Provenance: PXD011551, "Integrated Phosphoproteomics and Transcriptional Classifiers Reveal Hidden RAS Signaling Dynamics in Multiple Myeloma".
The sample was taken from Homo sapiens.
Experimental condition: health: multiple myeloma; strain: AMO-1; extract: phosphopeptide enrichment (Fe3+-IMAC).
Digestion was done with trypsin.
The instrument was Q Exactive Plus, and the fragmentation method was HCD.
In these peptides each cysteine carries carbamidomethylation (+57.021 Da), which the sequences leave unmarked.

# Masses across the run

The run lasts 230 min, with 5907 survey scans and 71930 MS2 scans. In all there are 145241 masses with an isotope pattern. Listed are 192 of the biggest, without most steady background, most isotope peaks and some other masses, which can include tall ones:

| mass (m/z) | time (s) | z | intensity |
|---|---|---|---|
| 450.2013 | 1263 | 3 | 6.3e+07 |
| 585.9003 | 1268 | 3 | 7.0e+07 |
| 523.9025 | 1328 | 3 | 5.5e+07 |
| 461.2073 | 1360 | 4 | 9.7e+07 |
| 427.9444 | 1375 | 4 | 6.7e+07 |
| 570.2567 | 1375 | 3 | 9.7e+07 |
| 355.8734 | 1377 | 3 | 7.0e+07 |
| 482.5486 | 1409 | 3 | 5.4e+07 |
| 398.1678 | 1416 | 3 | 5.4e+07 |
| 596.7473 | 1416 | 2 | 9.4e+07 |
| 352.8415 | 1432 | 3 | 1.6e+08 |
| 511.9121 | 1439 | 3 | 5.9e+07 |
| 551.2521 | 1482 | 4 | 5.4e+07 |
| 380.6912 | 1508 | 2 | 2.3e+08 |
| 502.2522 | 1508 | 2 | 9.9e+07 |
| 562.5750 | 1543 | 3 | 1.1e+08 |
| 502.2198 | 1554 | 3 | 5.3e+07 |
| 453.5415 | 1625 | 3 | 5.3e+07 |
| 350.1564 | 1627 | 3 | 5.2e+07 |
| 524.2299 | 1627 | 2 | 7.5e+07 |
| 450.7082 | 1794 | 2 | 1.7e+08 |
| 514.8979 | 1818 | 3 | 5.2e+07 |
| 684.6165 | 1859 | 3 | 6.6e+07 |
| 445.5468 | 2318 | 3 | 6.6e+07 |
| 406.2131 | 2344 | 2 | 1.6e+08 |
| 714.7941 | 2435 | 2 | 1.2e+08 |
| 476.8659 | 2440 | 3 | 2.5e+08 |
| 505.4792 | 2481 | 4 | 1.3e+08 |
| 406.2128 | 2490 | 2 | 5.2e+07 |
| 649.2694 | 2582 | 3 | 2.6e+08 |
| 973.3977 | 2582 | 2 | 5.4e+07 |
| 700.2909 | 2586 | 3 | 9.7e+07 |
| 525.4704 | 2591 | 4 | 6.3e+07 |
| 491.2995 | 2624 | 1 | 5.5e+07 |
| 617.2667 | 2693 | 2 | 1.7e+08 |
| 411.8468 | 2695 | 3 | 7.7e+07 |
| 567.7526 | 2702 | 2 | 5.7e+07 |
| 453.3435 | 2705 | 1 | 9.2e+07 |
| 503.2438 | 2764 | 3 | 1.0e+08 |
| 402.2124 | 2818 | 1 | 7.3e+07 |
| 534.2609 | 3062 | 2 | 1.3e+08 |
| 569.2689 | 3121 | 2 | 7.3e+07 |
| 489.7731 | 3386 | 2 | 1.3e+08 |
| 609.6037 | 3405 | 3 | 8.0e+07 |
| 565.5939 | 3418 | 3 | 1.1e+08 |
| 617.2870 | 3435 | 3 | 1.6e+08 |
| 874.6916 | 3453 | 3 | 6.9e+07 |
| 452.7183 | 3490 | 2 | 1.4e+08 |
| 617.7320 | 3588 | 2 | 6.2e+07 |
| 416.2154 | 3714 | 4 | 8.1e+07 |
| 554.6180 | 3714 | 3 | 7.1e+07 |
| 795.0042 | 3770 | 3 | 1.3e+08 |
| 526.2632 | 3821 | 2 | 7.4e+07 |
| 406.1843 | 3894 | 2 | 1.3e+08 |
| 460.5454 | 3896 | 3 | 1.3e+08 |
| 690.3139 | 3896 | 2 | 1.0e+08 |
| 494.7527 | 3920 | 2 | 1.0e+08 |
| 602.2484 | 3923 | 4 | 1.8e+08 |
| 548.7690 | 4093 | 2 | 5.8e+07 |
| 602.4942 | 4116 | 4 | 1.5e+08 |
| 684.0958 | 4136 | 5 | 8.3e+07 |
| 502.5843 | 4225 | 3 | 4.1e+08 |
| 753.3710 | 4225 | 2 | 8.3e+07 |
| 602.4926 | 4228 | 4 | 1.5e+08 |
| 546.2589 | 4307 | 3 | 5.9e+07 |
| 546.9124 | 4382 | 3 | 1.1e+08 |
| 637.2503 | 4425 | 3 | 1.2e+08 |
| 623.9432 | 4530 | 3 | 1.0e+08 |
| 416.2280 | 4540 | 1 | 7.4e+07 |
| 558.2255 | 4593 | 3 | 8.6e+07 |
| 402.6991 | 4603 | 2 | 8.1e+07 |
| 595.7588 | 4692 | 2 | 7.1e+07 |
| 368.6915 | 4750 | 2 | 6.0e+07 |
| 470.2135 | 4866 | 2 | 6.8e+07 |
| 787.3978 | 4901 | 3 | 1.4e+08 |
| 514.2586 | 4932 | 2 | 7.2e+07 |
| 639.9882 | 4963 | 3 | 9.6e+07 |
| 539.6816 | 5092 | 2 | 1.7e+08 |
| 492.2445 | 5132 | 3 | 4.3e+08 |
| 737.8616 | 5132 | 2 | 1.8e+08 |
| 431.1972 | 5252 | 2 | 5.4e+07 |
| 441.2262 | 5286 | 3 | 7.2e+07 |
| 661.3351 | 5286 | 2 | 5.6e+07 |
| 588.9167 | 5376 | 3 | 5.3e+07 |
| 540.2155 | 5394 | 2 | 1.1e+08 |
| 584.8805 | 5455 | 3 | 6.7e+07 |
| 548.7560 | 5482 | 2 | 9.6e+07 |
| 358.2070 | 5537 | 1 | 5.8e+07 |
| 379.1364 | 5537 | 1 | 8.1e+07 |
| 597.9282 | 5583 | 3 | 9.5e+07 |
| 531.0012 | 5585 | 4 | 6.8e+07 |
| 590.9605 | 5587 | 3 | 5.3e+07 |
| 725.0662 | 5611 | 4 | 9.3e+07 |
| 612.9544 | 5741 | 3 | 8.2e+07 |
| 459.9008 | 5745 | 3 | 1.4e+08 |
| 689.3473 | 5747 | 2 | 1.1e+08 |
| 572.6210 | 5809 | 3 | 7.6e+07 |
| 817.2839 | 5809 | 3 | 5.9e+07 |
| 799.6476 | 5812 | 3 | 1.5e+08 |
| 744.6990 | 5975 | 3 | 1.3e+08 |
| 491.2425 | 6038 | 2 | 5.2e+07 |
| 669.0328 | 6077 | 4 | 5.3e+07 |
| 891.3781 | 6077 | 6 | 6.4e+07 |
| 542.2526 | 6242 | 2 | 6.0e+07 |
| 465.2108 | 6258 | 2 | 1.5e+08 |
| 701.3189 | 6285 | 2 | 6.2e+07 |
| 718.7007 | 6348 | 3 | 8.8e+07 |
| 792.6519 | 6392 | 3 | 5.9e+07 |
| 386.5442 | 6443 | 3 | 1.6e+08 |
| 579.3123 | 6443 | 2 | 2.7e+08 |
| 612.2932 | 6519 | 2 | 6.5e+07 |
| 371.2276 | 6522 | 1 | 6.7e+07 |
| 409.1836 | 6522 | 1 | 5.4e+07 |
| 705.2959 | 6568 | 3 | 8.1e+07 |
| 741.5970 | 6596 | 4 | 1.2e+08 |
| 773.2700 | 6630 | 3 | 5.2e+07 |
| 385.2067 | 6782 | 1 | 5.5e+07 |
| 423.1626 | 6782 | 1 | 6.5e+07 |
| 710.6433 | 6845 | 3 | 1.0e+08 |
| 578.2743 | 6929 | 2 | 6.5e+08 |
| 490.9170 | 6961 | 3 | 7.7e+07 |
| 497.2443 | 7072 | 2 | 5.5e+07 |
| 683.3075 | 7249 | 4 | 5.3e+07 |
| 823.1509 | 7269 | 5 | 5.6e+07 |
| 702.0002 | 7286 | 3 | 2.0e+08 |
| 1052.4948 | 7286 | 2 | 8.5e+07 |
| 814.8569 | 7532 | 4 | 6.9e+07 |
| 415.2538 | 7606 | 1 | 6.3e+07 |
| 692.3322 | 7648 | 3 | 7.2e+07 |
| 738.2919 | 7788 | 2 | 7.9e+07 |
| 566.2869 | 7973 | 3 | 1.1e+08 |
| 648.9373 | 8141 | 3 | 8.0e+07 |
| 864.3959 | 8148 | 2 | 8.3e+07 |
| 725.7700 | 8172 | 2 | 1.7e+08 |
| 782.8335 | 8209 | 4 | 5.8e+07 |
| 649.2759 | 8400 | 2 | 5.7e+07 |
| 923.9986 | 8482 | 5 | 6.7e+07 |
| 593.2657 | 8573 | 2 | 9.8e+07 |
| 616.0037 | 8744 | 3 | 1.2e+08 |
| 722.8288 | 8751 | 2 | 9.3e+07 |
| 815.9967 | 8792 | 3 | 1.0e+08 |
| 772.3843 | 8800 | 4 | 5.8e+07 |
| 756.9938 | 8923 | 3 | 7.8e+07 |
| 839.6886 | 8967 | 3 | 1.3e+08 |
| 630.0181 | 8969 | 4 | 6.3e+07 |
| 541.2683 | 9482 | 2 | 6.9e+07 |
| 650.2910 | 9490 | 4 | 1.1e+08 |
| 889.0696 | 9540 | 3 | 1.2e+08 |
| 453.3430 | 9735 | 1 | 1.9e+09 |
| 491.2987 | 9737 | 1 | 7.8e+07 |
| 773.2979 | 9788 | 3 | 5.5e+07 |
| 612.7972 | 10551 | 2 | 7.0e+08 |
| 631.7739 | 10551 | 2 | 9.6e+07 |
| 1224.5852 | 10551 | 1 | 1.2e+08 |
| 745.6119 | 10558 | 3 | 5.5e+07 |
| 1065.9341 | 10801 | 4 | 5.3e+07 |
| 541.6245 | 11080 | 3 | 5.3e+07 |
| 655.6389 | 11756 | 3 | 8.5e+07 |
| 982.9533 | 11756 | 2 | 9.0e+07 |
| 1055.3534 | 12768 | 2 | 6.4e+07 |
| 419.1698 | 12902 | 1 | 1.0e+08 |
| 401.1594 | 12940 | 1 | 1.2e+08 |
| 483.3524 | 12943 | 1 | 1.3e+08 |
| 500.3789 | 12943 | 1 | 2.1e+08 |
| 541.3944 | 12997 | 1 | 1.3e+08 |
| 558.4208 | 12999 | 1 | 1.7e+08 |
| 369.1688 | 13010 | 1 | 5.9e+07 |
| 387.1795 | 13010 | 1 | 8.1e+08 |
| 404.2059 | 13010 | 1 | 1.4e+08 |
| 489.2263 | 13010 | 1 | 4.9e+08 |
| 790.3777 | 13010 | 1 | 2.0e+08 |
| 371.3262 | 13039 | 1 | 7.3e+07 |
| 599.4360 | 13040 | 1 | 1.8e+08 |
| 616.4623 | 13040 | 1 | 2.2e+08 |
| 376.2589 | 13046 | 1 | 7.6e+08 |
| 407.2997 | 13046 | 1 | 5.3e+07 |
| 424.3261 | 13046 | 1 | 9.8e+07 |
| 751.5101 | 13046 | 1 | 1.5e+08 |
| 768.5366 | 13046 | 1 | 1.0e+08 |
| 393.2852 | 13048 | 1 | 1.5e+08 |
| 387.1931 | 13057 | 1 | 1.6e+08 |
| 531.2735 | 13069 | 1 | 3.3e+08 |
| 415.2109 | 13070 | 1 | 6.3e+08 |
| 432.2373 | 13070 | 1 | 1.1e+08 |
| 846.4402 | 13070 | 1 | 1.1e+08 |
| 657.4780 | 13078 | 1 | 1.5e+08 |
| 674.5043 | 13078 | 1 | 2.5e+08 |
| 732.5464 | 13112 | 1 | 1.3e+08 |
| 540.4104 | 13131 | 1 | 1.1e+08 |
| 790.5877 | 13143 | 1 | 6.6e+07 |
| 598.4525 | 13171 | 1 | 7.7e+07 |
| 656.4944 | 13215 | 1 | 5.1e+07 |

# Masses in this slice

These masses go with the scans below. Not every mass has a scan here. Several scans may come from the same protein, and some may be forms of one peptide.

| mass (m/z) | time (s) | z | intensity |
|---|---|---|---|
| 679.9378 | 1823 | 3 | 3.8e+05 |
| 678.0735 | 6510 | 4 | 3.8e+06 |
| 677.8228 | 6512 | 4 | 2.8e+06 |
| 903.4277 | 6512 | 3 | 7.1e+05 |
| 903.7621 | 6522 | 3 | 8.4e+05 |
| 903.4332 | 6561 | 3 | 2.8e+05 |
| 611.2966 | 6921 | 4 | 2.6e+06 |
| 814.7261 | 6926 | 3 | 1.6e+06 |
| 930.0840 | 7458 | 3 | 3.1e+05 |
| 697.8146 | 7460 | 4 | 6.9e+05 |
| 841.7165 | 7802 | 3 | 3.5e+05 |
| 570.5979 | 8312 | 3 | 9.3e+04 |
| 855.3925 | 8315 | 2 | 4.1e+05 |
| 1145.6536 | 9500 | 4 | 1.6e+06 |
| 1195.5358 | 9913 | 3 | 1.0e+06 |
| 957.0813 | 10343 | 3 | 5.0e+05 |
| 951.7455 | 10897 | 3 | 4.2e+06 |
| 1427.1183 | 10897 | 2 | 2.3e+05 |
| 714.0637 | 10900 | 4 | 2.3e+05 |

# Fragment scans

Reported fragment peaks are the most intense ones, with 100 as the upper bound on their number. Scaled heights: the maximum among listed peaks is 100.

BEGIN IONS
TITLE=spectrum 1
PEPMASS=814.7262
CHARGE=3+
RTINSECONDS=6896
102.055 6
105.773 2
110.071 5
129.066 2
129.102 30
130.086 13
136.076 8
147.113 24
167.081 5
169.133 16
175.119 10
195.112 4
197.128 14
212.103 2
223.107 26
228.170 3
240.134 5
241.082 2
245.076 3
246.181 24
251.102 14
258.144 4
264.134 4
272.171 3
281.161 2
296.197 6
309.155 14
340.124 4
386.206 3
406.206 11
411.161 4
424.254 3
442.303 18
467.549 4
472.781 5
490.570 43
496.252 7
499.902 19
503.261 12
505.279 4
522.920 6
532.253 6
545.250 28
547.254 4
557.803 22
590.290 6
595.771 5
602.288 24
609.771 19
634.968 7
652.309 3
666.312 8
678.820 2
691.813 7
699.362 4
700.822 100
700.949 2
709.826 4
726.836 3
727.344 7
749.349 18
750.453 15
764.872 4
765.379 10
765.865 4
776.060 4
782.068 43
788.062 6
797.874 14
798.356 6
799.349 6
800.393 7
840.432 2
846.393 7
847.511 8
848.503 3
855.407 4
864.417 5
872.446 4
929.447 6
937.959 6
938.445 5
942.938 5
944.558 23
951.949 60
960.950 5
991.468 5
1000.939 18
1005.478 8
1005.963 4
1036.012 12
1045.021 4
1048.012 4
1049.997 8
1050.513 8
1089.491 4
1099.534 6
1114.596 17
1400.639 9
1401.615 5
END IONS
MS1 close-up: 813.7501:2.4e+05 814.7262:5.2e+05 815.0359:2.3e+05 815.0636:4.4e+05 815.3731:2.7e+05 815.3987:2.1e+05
Top hit: AGTRTDSREDEIS(+79.97)PPPPNPVVK [99%]
Peak annotations:
147.113: y(1)
246.181: y(2)
442.303: y(4)
750.453: y(7)
847.511: y(8)
424.254: y(8)++
944.558: y(9)
472.781: y(9)++
129.066: b(2)
602.288: b(6)
1089.491: b(10)
545.250: b(10)++
609.771: b(11)++
666.312: b(12)++
1000.939: b(18)++
129.102: y(1)-H2O
130.086: y(1)-NH3
228.170: y(2)-H2O
212.103: b(3)-H2O
1400.639: b(13)-H3PO4
700.822: b(13)-H3PO4++
749.349: b(14)-H3PO4++
797.874: b(15)-H3PO4++
951.949: b(18)-H3PO4++
782.068: parent-H3PO4+++
169.133: internal PV-CO
195.112: internal PP
197.128: internal PV
245.076: internal ED
296.197: internal PVV
309.155: internal PPN
406.206: internal PPPN
503.261: internal PPPPN
505.279: internal PPNPV
102.055: immonium E

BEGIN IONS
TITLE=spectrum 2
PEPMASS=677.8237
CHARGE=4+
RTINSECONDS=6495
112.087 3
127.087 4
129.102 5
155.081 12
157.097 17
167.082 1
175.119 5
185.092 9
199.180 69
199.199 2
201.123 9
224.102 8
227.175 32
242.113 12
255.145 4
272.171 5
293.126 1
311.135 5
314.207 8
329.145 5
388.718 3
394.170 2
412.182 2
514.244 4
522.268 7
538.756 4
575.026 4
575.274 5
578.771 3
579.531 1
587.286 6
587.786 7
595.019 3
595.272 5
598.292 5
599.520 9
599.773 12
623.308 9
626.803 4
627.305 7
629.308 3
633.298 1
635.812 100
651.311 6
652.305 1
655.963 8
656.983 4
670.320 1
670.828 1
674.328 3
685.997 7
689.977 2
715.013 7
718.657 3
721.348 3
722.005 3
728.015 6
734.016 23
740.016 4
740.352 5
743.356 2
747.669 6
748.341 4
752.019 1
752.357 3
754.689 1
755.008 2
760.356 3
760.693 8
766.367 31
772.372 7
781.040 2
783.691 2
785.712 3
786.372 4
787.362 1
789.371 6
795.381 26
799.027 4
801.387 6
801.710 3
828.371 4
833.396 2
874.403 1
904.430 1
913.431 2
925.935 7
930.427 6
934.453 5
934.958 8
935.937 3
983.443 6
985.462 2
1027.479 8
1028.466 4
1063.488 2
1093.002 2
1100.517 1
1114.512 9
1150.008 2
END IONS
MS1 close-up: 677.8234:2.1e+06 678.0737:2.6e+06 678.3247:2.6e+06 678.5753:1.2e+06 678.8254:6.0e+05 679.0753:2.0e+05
Top hit: IISPGSSTPSSTRS(+79.97)PPPGRDESYPR [90%]
Peak annotations:
175.119: y(1)
272.171: y(2)
522.268: y(4)
651.311: y(5)
538.756: y(9)++
587.286: y(10)++
635.812: y(11)++
983.443: y(17)++
655.963: y(17)+++
718.657: y(19)+++
747.669: y(20)+++
799.027: y(22)+++
599.520: y(22)++++
227.175: b(2)
314.207: b(3)
255.145: y(2)-NH3
633.298: y(5)-H2O
904.430: y(7)-H2O
578.771: y(10)-NH3++
626.803: y(11)-H2O++
627.305: y(11)-NH3++
670.320: y(12)-H3PO4++
934.453: y(17)-H3PO4++
1100.517: y(21)-H3PO4++
199.180: a(2)
127.087: internal PG-CO
155.081: internal PG
157.097: internal SP-CO
167.082: internal SP-H2O
185.092: internal SP
201.123: internal IS
224.102: internal SPG-H2O
242.113: internal SPG
329.145: internal SPGS
652.305: internal PPGRDE
112.087: immonium R-NH3
587.786: y(10)++ M+1
599.773: y(22)++++ M+1
934.958: y(17)-H3PO4++ M+1

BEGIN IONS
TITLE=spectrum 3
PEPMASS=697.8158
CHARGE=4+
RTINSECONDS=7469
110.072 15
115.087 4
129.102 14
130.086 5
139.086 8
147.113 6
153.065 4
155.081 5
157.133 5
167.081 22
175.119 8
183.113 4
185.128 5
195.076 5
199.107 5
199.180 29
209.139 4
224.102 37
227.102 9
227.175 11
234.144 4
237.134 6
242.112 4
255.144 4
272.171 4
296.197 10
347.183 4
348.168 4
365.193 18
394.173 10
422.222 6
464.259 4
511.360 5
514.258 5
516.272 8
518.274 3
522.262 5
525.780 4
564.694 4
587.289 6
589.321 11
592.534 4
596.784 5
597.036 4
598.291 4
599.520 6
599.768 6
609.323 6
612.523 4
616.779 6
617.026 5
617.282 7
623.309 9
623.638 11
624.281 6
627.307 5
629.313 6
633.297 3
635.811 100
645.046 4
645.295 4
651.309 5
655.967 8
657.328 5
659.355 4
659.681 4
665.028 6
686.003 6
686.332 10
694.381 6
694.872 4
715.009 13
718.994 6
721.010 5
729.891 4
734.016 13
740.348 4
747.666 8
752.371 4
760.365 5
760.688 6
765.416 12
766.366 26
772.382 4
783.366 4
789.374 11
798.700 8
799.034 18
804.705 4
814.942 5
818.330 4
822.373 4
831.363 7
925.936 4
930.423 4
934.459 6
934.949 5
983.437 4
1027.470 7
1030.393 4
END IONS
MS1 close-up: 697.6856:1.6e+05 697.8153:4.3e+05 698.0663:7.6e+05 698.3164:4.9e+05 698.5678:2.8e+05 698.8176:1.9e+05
Compared with scan 2, this peptide measures about 79.97 Da heavier. Shared peaks include scan 2's y(5), y(10)++, y(11)++, y(17)++, y(17)+++, y(20)+++, y(22)+++ and y(22)++++. Moved by the same mass: scan 2's b(3) to 394.173.
Top hit: IIS(+79.97)PGSSTPSSTRS(+79.97)PPPGRDESYPR [60%]; IIS(+79.97)PGSSTPS(+79.97)STRSPPPGRDESYPR [10%]; IIS(+79.97)PGSSTPSS(+79.97)TRSPPPGRDESYPR [10%]; IIS(+79.97)PGSSTPSST(+79.97)RSPPPGRDESYPR [5%]
Peak annotations for the first candidate:
175.119: y(1)
272.171: y(2)
522.262: y(4)
651.309: y(5)
587.289: y(10)++
635.811: y(11)++
983.437: y(17)++
655.967: y(17)+++
747.666: y(20)+++
799.034: y(22)+++
599.520: y(22)++++
227.175: b(2)
394.173: b(3)
255.144: y(2)-NH3
633.297: y(5)-H2O
627.307: y(11)-NH3++
934.459: y(17)-H3PO4++
296.197: b(3)-H3PO4
199.180: a(2)
224.102: internal PGS-H2O
242.112: internal PGS
599.768: y(22)++++ M+1

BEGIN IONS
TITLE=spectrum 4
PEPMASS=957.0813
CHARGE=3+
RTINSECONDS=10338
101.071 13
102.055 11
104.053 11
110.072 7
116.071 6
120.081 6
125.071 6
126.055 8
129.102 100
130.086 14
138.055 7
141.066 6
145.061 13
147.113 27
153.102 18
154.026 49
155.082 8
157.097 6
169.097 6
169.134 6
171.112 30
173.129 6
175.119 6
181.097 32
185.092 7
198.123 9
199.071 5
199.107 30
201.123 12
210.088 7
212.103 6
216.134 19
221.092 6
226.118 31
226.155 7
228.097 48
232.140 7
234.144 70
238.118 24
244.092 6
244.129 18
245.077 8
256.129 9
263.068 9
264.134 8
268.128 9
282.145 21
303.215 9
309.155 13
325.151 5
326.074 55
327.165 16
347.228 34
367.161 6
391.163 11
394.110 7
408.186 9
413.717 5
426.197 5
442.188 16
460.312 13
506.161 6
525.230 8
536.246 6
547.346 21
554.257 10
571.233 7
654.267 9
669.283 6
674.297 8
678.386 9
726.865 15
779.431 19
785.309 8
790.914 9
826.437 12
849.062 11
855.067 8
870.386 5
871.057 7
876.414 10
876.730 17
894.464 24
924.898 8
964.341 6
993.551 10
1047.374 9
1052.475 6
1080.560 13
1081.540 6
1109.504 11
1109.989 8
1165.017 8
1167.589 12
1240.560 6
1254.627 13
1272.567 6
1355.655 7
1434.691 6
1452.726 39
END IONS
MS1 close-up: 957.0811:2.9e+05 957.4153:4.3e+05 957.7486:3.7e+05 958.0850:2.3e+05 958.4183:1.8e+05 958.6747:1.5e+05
Top hit: SGT(+79.97)PTQDEM(+15.99)MDKPTSSSVDTMSLLSK [50%]; SGT(+79.97)PTQDEMM(+15.99)DKPTSSSVDTMSLLSK [45%]
Peak annotations for the first candidate:
147.113: y(1)
234.144: y(2)
347.228: y(3)
460.312: y(4)
547.346: y(5)
678.386: y(6)
779.431: y(7)
894.464: y(8)
1080.560: y(10)
1167.589: y(11)
1254.627: y(12)
1452.726: y(14)
726.865: y(14)++
790.914: y(15)++
1109.504: y(20)++
1272.567: y(23)++
145.061: b(2)
326.074: b(3)
129.102: y(1)-H2O
130.086: y(1)-NH3
216.134: y(2)-H2O
1165.017: y(21)-NH3++
228.097: b(3)-H3PO4
325.151: b(4)-H3PO4
426.197: b(5)-H3PO4
506.161: b(5)-H2O
554.257: b(6)-H3PO4
669.283: b(7)-H3PO4
309.155: internal PTQ-H2O
327.165: internal PTQ
394.110: internal M(+15.99)MD
571.233: internal PTQDE
101.071: immonium Q
102.055: immonium E
104.053: immonium M

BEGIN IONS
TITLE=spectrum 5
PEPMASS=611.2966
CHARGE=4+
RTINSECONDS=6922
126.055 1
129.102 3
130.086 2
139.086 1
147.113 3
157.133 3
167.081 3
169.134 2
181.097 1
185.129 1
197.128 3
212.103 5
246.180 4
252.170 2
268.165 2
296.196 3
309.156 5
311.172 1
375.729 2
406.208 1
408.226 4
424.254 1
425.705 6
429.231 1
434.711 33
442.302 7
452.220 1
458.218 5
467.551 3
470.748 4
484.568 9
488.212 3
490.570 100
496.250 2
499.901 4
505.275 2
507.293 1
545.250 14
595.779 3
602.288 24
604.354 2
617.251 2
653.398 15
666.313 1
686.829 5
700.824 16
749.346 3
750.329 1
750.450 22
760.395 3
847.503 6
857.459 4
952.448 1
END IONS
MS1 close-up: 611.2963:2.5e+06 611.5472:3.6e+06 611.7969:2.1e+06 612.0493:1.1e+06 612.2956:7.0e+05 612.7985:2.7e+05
Same neutral mass as scan 1, at another charge and at about the same time. Recurring here: scan 1's b(10)++, b(12)++, y(1), y(2), y(4), y(7), y(8) and y(8)++.
Top hit: AGTRTDSREDEIS(+79.97)PPPPNPVVK [90%]
Peak annotations:
147.113: y(1)
246.180: y(2)
442.302: y(4)
653.398: y(6)
750.450: y(7)
375.729: y(7)++
847.503: y(8)
424.254: y(8)++
602.288: b(6)
545.250: b(10)++
666.313: b(12)++
129.102: y(1)-H2O
130.086: y(1)-NH3
507.293: y(10)-H3PO4++
212.103: b(3)-H2O
700.824: b(13)-H3PO4++
749.346: b(14)-H3PO4++
296.196: internal PVV
309.156: internal PPN
311.172: internal NPV
406.208: internal PPPN
408.226: internal PNPV
488.212: internal DSRE
505.275: internal PPNPV

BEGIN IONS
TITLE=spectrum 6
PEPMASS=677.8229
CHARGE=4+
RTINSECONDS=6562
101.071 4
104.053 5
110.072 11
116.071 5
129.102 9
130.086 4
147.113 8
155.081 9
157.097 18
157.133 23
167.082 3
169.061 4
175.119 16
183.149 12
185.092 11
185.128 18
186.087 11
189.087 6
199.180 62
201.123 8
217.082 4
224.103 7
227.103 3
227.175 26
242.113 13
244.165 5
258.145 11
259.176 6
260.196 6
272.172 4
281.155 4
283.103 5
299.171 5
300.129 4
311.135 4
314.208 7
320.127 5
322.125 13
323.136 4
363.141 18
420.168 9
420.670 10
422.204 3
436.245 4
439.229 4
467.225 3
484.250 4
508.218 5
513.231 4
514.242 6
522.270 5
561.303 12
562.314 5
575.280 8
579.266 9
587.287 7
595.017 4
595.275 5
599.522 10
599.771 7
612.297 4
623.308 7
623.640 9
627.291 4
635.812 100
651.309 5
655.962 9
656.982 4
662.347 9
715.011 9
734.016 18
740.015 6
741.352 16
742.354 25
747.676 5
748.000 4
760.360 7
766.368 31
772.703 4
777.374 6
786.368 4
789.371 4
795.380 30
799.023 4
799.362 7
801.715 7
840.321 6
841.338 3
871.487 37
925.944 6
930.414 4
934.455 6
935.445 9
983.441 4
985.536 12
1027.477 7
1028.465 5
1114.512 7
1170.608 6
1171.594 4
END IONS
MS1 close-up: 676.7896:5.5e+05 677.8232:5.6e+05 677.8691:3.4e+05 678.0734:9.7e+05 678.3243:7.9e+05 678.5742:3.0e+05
Same precursor as scan 2. The peaks in common include that scan's y(5), y(10)++, y(11)++, y(17)++, y(17)+++, y(20)+++, y(22)+++ and y(22)++++.
Top hit: IISPGSSTPSSTRS(+79.97)PPPGRDESYPR [55%]; IISPGSSTPS(+79.97)STRSPPPGRDESYPR [15%]; IISPGSSTPSS(+79.97)TRSPPPGRDESYPR [10%]; IISPGSSTPSST(+79.97)RSPPPGRDESYPR [5%]
Peak annotations for the first candidate:
175.119: y(1)
272.172: y(2)
522.270: y(4)
651.309: y(5)
587.287: y(10)++
635.812: y(11)++
983.441: y(17)++
655.962: y(17)+++
747.676: y(20)+++
799.023: y(22)+++
599.522: y(22)++++
227.175: b(2)
314.208: b(3)
627.291: y(11)-NH3++
934.455: y(17)-H3PO4++
199.180: a(2)
224.103: internal SPG-H2O
242.113: internal SPG
599.771: y(22)++++ M+1
799.362: y(22)+++ M+1

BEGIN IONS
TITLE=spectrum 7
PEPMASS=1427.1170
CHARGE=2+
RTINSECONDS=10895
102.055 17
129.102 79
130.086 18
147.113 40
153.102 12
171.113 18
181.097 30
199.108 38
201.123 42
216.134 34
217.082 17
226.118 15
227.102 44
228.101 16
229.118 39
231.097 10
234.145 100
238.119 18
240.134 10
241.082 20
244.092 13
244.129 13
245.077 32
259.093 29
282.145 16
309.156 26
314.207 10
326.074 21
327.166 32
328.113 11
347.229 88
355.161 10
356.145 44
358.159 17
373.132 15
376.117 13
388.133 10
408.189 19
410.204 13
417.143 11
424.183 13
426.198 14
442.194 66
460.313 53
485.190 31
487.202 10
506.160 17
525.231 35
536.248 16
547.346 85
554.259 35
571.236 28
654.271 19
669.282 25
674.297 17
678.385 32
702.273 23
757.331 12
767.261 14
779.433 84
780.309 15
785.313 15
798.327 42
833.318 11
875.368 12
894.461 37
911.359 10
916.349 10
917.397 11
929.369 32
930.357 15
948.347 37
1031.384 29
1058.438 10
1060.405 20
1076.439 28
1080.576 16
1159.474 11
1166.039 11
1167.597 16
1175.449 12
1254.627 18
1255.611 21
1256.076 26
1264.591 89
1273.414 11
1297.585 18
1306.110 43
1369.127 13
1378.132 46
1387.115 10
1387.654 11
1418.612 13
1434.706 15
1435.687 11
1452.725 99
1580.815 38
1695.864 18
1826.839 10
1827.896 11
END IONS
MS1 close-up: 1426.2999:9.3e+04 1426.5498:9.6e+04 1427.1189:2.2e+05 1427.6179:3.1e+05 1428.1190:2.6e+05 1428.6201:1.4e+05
Top hit: SGT(+79.97)PTQDEMMDKPTSSSVDTMSLLSK [95%]; S(+79.97)GTPTQDEMMDKPTSSSVDTMSLLSK [5%]
Peak annotations for the first candidate:
147.113: y(1)
234.145: y(2)
347.229: y(3)
460.313: y(4)
547.346: y(5)
678.385: y(6)
779.433: y(7)
894.461: y(8)
1167.597: y(11)
1254.627: y(12)
1452.725: y(14)
1580.815: y(15)
1264.591: y(23)++
326.074: b(3)
767.261: b(7)
1273.414: b(11)
129.102: y(1)-H2O
130.086: y(1)-NH3
216.134: y(2)-H2O
1434.706: y(14)-H2O
1435.687: y(14)-NH3
1256.076: y(23)-NH3++
1306.110: y(24)-H3PO4++
228.101: b(3)-H3PO4
426.198: b(5)-H3PO4
506.160: b(5)-H2O
554.259: b(6)-H3PO4
669.282: b(7)-H3PO4
798.327: b(8)-H3PO4
929.369: b(9)-H3PO4
1060.405: b(10)-H3PO4
1378.132: parent-H3PO4++
1418.612: parent-NH3++
171.113: internal PT-CO
181.097: internal PT-H2O
199.108: internal PT
201.123: internal SL
217.082: internal DT
244.092: internal QD
244.129: internal DK
245.077: internal DE
309.156: internal PTQ-H2O
314.207: internal SLL
327.166: internal PTQ
373.132: internal QDE
376.117: internal DEM
442.194: internal PTQD
571.236: internal PTQDE
702.273: internal PTQDEM
102.055: immonium E

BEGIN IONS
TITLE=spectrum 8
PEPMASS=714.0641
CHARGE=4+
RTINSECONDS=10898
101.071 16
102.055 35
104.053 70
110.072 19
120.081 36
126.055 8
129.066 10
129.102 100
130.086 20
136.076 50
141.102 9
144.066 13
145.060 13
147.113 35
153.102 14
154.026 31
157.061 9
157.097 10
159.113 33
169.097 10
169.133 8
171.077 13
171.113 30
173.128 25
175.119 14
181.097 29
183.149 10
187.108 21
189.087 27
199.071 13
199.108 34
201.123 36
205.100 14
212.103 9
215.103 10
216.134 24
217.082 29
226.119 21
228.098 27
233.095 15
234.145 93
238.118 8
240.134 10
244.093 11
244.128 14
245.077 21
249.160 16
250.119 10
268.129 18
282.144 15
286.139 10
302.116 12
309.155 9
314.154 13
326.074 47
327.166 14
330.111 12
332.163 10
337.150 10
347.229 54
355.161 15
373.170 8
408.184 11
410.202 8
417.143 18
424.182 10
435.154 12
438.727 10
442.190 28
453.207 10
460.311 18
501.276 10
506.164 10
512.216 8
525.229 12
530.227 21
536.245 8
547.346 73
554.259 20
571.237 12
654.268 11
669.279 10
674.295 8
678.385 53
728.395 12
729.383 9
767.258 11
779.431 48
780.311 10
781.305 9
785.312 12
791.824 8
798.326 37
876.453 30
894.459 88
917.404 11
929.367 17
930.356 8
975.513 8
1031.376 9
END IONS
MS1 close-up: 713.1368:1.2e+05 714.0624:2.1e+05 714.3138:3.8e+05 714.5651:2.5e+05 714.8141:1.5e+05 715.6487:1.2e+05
The same neutral mass as scan 7, in a different charge state and at about the same time. Recurring here: that scan's y(1), y(2), y(3), y(4), y(5), y(6), y(7) and y(8).
Top hit: SGT(+79.97)PTQDEMMDKPTSSSVDTMSLLSK [95%]
Peak annotations:
147.113: y(1)
234.145: y(2)
347.229: y(3)
460.311: y(4)
547.346: y(5)
678.385: y(6)
779.431: y(7)
894.459: y(8)
145.060: b(2)
326.074: b(3)
767.258: b(7)
129.102: y(1)-H2O
130.086: y(1)-NH3
216.134: y(2)-H2O
876.453: y(8)-H2O
438.727: y(8)-H2O++
975.513: y(9)-H2O
228.098: b(3)-H3PO4
506.164: b(5)-H2O
554.259: b(6)-H3PO4
669.279: b(7)-H3PO4
798.326: b(8)-H3PO4
929.367: b(9)-H3PO4
268.129: internal PTS-H2O
286.139: internal PTS
309.155: internal PTQ-H2O
314.154: internal MSL-H2O
327.166: internal PTQ
332.163: internal MSL
373.170: internal PTSS
435.154: internal DTMS
442.190: internal PTQD
571.237: internal PTQDE
101.071: immonium Q
102.055: immonium E
104.053: immonium M

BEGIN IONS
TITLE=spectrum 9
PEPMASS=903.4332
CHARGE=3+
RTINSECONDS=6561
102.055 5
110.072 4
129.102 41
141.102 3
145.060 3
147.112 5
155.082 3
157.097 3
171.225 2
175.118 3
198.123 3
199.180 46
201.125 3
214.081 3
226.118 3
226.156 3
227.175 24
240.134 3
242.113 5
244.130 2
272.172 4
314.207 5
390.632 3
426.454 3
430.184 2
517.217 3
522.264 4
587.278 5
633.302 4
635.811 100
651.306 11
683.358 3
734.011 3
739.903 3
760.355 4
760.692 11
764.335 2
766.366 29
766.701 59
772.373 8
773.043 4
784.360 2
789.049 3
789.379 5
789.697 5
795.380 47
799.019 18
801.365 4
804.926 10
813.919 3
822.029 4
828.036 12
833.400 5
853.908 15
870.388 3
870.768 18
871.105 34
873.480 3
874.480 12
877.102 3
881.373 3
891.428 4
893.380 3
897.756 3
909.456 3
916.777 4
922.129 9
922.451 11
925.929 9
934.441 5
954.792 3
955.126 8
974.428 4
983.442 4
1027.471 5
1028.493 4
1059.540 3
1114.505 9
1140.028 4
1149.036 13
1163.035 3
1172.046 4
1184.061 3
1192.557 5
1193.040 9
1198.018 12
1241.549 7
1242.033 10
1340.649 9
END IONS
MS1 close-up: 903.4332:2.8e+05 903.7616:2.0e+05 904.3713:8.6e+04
The same neutral mass as scan 2, at another charge. Shared peaks include scan 2's b(3), y(1), y(2), y(4), y(5), y(10)++, y(11)++ and y(17)++.
Top hit: IISPGSSTPSSTRS(+79.97)PPPGRDESYPR [70%]; IISPGSSTPS(+79.97)STRSPPPGRDESYPR [10%]; IISPGSSTPSS(+79.97)TRSPPPGRDESYPR [5%]
Peak annotations for the first candidate:
175.118: y(1)
272.172: y(2)
522.264: y(4)
651.306: y(5)
587.278: y(10)++
635.811: y(11)++
983.442: y(17)++
1241.549: y(23)++
828.036: y(23)+++
227.175: b(2)
314.207: b(3)
633.302: y(5)-H2O
974.428: y(17)-H2O++
1028.493: y(19)-H3PO4++
1149.036: y(22)-H3PO4++
1192.557: y(23)-H3PO4++
909.456: b(10)-H2O
199.180: a(2)
870.768: parent-H3PO4+++
897.756: parent-NH3+++
242.113: internal SPG
102.055: immonium E
871.105: parent-H3PO4+++ M+1

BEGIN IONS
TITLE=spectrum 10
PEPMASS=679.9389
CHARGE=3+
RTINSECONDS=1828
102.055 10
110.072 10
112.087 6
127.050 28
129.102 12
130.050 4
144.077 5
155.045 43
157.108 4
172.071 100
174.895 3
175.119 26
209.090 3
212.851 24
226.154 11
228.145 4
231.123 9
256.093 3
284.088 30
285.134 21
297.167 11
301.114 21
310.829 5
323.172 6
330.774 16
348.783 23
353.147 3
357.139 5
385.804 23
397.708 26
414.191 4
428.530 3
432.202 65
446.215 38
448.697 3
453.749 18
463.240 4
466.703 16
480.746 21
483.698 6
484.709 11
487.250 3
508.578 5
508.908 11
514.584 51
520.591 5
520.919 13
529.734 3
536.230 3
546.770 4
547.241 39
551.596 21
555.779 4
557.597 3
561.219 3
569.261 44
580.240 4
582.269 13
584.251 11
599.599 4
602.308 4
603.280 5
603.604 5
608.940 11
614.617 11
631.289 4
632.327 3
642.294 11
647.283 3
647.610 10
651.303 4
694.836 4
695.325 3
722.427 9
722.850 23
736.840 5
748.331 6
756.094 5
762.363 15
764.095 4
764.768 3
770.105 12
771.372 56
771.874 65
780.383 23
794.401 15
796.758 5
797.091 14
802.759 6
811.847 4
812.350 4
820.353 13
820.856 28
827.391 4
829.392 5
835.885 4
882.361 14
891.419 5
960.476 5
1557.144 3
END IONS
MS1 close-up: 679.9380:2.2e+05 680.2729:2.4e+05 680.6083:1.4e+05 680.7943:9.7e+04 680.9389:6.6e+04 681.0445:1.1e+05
Top hit: GNEPGSDRS(+79.97)PS(+79.97)PKHPCR [75%]; GNEPGS(+79.97)DRSPS(+79.97)PKHPCR [20%]
Peak annotations for the first candidate:
175.119: y(1)
432.202: y(3)
569.261: y(4)
285.134: y(4)++
397.708: y(6)++
529.734: y(8)++
172.071: b(2)
301.114: b(3)
157.108: y(1)-H2O
414.191: y(3)-H2O
960.476: y(8)-H3PO4
480.746: y(8)-H3PO4++
642.294: y(10)-H3PO4++
820.353: y(14)-H3PO4++
155.045: b(2)-NH3
284.088: b(3)-NH3
882.361: b(9)-H3PO4
144.077: a(2)
647.283: parent-H3PO4+++
357.139: internal PGSD
102.055: immonium E
110.072: immonium H
112.087: immonium R-NH3

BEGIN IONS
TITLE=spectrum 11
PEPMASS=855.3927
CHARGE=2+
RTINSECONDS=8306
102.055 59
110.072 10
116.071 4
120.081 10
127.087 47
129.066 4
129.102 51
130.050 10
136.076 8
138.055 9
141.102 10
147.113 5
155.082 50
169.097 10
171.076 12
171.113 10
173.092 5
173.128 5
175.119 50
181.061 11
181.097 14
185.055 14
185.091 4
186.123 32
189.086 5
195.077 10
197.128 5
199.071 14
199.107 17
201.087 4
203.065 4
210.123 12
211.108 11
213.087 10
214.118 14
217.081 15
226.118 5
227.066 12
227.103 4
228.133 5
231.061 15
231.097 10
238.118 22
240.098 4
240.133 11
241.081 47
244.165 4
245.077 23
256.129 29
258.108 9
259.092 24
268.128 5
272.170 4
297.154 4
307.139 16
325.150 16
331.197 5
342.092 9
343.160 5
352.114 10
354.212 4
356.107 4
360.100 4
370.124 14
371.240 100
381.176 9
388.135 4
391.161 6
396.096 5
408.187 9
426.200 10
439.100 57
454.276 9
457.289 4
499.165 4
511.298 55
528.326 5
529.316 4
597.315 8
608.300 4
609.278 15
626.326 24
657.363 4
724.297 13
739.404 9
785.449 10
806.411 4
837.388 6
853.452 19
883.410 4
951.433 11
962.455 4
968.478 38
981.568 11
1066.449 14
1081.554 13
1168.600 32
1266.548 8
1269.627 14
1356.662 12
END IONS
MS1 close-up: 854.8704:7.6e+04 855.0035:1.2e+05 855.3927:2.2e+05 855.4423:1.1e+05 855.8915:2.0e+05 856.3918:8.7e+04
Top hit: GPTSTSIDNIDGT(+79.97)PVR [99%]
Peak annotations:
175.119: y(1)
371.240: y(3)
609.278: y(5)
724.297: y(6)
837.388: y(7)
951.433: y(8)
1066.449: y(9)
1266.548: y(11)
155.082: b(2)
256.129: b(3)
343.160: b(4)
354.212: y(3)-NH3
454.276: y(4)-H3PO4
511.298: y(5)-H3PO4
739.404: y(7)-H3PO4
853.452: y(8)-H3PO4
1081.554: y(10)-H3PO4
1168.600: y(11)-H3PO4
1269.627: y(12)-H3PO4
1356.662: y(13)-H3PO4
238.118: b(3)-H2O
325.150: b(4)-H2O
426.200: b(5)-H2O
626.326: b(7)-H2O
968.478: b(10)-H2O
127.087: a(2)
228.133: a(3)
806.411: parent-H3PO4++
171.076: internal TS-H2O
171.113: internal PT-CO
181.097: internal PT-H2O
189.086: internal TS
197.128: internal PV
199.107: internal PT

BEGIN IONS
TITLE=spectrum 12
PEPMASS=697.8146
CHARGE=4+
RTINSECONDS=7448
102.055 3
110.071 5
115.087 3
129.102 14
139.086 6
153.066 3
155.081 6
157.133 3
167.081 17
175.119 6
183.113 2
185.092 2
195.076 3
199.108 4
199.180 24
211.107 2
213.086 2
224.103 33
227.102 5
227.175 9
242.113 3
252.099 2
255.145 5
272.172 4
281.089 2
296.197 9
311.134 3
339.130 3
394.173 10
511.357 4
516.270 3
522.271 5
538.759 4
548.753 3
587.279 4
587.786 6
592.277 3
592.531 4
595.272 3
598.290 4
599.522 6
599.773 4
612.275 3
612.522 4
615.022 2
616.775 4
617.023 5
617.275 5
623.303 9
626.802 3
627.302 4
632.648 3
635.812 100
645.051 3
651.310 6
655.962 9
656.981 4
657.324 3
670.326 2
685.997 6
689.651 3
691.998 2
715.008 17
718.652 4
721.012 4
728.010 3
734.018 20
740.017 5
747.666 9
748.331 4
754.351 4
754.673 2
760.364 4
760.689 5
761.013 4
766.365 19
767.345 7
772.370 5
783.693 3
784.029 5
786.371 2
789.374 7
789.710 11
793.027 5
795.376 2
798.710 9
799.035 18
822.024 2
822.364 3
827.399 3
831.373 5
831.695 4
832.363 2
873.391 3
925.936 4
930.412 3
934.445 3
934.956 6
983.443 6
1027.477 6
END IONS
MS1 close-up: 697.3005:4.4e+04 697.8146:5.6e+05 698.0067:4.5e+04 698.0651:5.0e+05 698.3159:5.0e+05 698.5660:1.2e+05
Relative to scan 2, the neutral mass is about 79.96 Da heavier. Shared peaks include that scan's y(10)++, y(11)++, y(17)++, y(17)+++, y(19)+++, y(20)+++, y(22)+++ and y(22)++++. Moved by the same mass: that scan's b(3) to 394.173.
Top hit: IIS(+79.97)PGSSTPSSTRS(+79.97)PPPGRDESYPR [90%]
Peak annotations:
175.119: y(1)
272.172: y(2)
522.271: y(4)
651.310: y(5)
538.759: y(9)++
587.279: y(10)++
635.812: y(11)++
983.443: y(17)++
655.962: y(17)+++
689.651: y(18)+++
718.652: y(19)+++
747.666: y(20)+++
799.035: y(22)+++
599.522: y(22)++++
227.175: b(2)
394.173: b(3)
255.145: y(2)-NH3
748.331: y(6)-H2O
626.802: y(11)-H2O++
627.302: y(11)-NH3++
670.326: y(12)-H3PO4++
934.445: y(17)-H3PO4++
296.197: b(3)-H3PO4
617.275: b(6)-H2O
199.180: a(2)
224.103: internal PGS-H2O
242.113: internal PGS
102.055: immonium E
587.786: y(10)++ M+1
599.773: y(22)++++ M+1

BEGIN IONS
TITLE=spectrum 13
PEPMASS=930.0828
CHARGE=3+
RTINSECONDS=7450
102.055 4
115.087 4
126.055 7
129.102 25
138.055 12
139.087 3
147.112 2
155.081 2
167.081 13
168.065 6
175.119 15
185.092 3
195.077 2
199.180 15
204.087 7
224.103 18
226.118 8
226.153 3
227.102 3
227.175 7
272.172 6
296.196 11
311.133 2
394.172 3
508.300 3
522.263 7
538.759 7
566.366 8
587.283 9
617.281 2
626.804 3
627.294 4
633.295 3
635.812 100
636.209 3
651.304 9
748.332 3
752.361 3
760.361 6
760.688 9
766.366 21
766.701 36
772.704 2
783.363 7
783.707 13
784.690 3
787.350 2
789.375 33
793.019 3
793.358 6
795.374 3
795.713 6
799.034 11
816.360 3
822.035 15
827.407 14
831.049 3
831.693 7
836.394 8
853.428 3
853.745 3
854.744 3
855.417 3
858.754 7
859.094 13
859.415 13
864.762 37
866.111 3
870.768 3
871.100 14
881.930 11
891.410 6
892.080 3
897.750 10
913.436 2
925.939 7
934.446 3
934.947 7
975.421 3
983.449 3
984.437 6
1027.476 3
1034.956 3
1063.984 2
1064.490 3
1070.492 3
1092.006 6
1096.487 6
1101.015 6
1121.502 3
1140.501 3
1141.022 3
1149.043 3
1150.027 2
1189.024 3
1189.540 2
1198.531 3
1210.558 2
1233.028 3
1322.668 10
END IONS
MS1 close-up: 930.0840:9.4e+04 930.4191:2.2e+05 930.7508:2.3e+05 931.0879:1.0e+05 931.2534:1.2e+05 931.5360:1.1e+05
Same neutral mass as scan 12, in a different charge state and at about the same time. Recurring here: scan 12's y(1), y(2), y(4), y(5), y(9)++, y(10)++, y(11)++ and y(17)++.
Top hit: IIS(+79.97)PGSSTPSSTRS(+79.97)PPPGRDESYPR [65%]; IIS(+79.97)PGSSTPSS(+79.97)TRSPPPGRDESYPR [5%]
Peak annotations for the first candidate:
175.119: y(1)
272.172: y(2)
522.263: y(4)
651.304: y(5)
538.759: y(9)++
587.283: y(10)++
635.812: y(11)++
891.410: y(15)++
983.449: y(17)++
227.175: b(2)
394.172: b(3)
633.295: y(5)-H2O
748.332: y(6)-H2O
626.804: y(11)-H2O++
627.294: y(11)-NH3++
934.446: y(17)-H3PO4++
1140.501: y(21)-H2O++
1149.043: y(22)-H3PO4++
1189.024: y(22)-H2O++
1189.540: y(22)-NH3++
296.196: b(3)-H3PO4
617.281: b(6)-H2O
199.180: a(2)
102.055: immonium E

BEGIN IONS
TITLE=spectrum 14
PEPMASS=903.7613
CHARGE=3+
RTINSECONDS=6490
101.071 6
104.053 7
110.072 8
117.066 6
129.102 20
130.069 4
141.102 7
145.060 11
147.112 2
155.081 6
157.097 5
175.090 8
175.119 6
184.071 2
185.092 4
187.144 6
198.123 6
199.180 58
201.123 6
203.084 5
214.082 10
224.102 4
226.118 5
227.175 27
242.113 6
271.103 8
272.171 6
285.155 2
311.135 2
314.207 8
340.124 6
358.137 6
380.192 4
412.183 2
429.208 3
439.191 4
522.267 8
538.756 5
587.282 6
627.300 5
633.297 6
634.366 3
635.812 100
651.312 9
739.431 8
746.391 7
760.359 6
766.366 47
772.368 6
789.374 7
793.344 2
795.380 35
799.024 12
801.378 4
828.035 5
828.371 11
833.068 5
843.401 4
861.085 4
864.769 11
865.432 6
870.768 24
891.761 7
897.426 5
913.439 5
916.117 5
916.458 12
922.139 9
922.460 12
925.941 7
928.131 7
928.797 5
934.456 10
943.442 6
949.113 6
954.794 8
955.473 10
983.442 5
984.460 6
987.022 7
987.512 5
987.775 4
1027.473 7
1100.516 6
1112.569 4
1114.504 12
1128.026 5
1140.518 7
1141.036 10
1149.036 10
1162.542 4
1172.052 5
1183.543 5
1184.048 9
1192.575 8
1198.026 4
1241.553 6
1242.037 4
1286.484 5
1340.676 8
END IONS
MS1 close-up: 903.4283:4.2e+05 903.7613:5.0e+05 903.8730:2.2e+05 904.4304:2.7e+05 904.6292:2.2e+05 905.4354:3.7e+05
Top hit: IISPGSSTPSSTRS(+79.97)PPPGRDESYPR picked at isotope +1 [70%]; IISPGSSTPSS(+79.97)TRSPPPGRDESYPR picked at isotope +1 [5%]; IISPGSSTPS(+79.97)STRSPPPGRDESYPR picked at isotope +1 [5%]
Peak annotations for the first candidate:
175.119: y(1)
272.171: y(2)
522.267: y(4)
651.312: y(5)
538.756: y(9)++
587.282: y(10)++
635.812: y(11)++
983.442: y(17)++
1198.026: y(22)++
799.024: y(22)+++
1241.553: y(23)++
828.035: y(23)+++
227.175: b(2)
314.207: b(3)
633.297: y(5)-H2O
627.300: y(11)-NH3++
934.456: y(17)-H3PO4++
1100.516: y(21)-H3PO4++
1340.676: b(14)-H3PO4
199.180: a(2)
870.768: parent-H3PO4+++
897.426: parent-H2O+++
224.102: internal SPG-H2O
242.113: internal SPG
828.371: y(23)+++ M+1

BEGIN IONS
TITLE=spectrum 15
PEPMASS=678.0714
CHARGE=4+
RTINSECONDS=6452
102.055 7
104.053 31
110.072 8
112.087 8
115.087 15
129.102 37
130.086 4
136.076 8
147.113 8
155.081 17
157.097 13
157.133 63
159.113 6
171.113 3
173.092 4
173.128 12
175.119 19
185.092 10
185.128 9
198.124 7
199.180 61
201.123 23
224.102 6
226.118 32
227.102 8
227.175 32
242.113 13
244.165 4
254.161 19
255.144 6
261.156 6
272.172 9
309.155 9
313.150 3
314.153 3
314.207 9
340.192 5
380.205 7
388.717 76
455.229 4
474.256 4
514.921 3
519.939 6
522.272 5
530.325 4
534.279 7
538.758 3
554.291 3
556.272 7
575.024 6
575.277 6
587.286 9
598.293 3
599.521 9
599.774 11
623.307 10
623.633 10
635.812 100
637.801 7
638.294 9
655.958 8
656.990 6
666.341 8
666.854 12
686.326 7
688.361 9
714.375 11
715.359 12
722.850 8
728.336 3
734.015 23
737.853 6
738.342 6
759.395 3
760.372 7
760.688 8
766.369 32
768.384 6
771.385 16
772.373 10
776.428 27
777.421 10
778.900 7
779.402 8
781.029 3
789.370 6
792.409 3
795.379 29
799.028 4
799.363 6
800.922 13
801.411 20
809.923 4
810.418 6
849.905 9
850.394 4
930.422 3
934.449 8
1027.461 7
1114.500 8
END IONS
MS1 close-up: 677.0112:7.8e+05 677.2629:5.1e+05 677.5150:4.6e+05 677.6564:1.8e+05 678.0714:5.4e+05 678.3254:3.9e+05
Top hit: IISPGSSTPSSTRS(+79.97)PPPGRDESYPR picked at isotope +1 [40%]; IISPGSSTPS(+79.97)STRSPPPGRDESYPR picked at isotope +1 [15%]; IISPGSST(+79.97)PSSTRSPPPGRDESYPR picked at isotope +1 [10%]; IISPGSSTPSS(+79.97)TRSPPPGRDESYPR picked at isotope +1 [10%]
Peak annotations for the first candidate:
175.119: y(1)
272.172: y(2)
522.272: y(4)
538.758: y(9)++
587.286: y(10)++
635.812: y(11)++
799.028: y(22)+++
599.521: y(22)++++
227.175: b(2)
314.207: b(3)
254.161: y(2)-H2O
255.144: y(2)-NH3
934.449: y(17)-H3PO4++
199.180: a(2)
224.102: internal SPG-H2O
242.113: internal SPG
102.055: immonium E
112.087: immonium R-NH3
136.076: immonium Y
599.774: y(22)++++ M+1
799.363: y(22)+++ M+1

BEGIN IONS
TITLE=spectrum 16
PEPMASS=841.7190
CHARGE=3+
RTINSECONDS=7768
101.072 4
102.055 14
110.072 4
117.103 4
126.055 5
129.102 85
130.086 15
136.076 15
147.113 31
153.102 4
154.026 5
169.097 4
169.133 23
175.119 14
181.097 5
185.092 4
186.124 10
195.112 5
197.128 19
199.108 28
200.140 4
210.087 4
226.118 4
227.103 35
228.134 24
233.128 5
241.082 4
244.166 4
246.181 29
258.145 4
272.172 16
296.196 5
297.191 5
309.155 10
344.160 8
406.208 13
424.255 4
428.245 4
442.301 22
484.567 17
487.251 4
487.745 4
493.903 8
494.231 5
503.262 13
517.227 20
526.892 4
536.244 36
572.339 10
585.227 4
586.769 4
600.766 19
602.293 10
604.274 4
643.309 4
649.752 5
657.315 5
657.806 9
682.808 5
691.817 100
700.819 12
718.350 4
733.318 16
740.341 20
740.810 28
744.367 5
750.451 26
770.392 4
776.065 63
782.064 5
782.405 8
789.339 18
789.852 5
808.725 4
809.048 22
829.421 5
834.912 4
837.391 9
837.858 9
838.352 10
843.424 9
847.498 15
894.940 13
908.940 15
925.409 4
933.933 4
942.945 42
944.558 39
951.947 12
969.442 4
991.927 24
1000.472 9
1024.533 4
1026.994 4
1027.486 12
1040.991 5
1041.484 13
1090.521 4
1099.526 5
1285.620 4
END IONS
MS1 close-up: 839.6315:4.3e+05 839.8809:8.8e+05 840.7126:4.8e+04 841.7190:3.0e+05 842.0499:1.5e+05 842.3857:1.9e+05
Top hit: AGTRTDS(+79.97)REDEIS(+79.97)PPPPNPVVK picked at isotope +1 [85%]; AGTRT(+79.97)DSREDEIS(+79.97)PPPPNPVVK picked at isotope +1 [5%]
Peak annotations for the first candidate:
147.113: y(1)
246.181: y(2)
442.301: y(4)
750.451: y(7)
847.498: y(8)
424.255: y(8)++
944.558: y(9)
602.293: b(6)
585.227: b(10)++
649.752: b(11)++
129.102: y(1)-H2O
130.086: y(1)-NH3
969.442: y(17)-H3PO4++
536.244: b(10)-H3PO4++
600.766: b(11)-H3PO4++
657.315: b(12)-H3PO4++
740.810: b(13)-H3PO4++
789.339: b(14)-H3PO4++
837.858: b(15)-H3PO4++
991.927: b(18)-H3PO4++
101.072: a(2)
808.725: parent-H3PO4+++
296.196: internal PVV
309.155: internal PPN
406.208: internal PPPN
503.262: internal PPPPN
102.055: immonium E
838.352: b(15)-H3PO4++ M+1

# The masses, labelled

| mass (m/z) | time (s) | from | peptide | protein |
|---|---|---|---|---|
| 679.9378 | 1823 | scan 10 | GNEPGSDRS(+79.97)PS(+79.97)PKHPCR (site uncertain) | a variant or close relative of RPRD2 |
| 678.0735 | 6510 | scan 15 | IISPGSSTPSSTRS(+79.97)PPPGRDESYPR picked at isotope +1 (only a guess) | RPRD2, if the peptide is right |
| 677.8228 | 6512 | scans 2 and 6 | IISPGSSTPSSTRS(+79.97)PPPGRDESYPR | RPRD2 |
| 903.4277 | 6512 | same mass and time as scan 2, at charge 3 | IISPGSSTPSSTRS(+79.97)PPPGRDESYPR | RPRD2 |
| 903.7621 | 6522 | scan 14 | IISPGSSTPSSTRS(+79.97)PPPGRDESYPR picked at isotope +1 (site uncertain) | RPRD2 |
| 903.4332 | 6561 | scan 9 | IISPGSSTPSSTRS(+79.97)PPPGRDESYPR (site uncertain) | RPRD2 |
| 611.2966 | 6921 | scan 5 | AGTRTDSREDEIS(+79.97)PPPPNPVVK | PRKAR1A |
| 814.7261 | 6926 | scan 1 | AGTRTDSREDEIS(+79.97)PPPPNPVVK | PRKAR1A |
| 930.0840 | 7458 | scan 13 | IIS(+79.97)PGSSTPSSTRS(+79.97)PPPGRDESYPR (uncertain) | RPRD2, if the peptide is right |
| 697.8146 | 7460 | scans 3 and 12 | IIS(+79.97)PGSSTPSSTRS(+79.97)PPPGRDESYPR | RPRD2 |
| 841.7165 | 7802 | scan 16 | AGTRTDS(+79.97)REDEIS(+79.97)PPPPNPVVK picked at isotope +1 (site uncertain) | PRKAR1A |
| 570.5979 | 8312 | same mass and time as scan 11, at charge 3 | GPTSTSIDNIDGT(+79.97)PVR | RPRD2 |
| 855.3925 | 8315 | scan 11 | GPTSTSIDNIDGT(+79.97)PVR | RPRD2 |
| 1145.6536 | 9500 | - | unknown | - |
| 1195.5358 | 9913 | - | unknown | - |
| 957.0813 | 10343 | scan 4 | SGT(+79.97)PTQDEM(+15.99)MDKPTSSSVDTMSLLSK (site uncertain) | RPRD2 |
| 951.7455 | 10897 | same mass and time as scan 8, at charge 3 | SGT(+79.97)PTQDEMMDKPTSSSVDTMSLLSK | RPRD2 |
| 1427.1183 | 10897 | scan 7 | SGT(+79.97)PTQDEMMDKPTSSSVDTMSLLSK (site uncertain) | RPRD2 |
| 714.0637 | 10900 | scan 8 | SGT(+79.97)PTQDEMMDKPTSSSVDTMSLLSK | RPRD2 |

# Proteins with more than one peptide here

- Scans 2, 4, 6, 7, 8, 9, 10, 11, 12 and 14: 4 peptides of Regulation of nuclear pre-mRNA domain-containing protein 2 (RPRD2, Q5VT52) or of its close relatives. Scans 3, 13 and 15 may belong here too.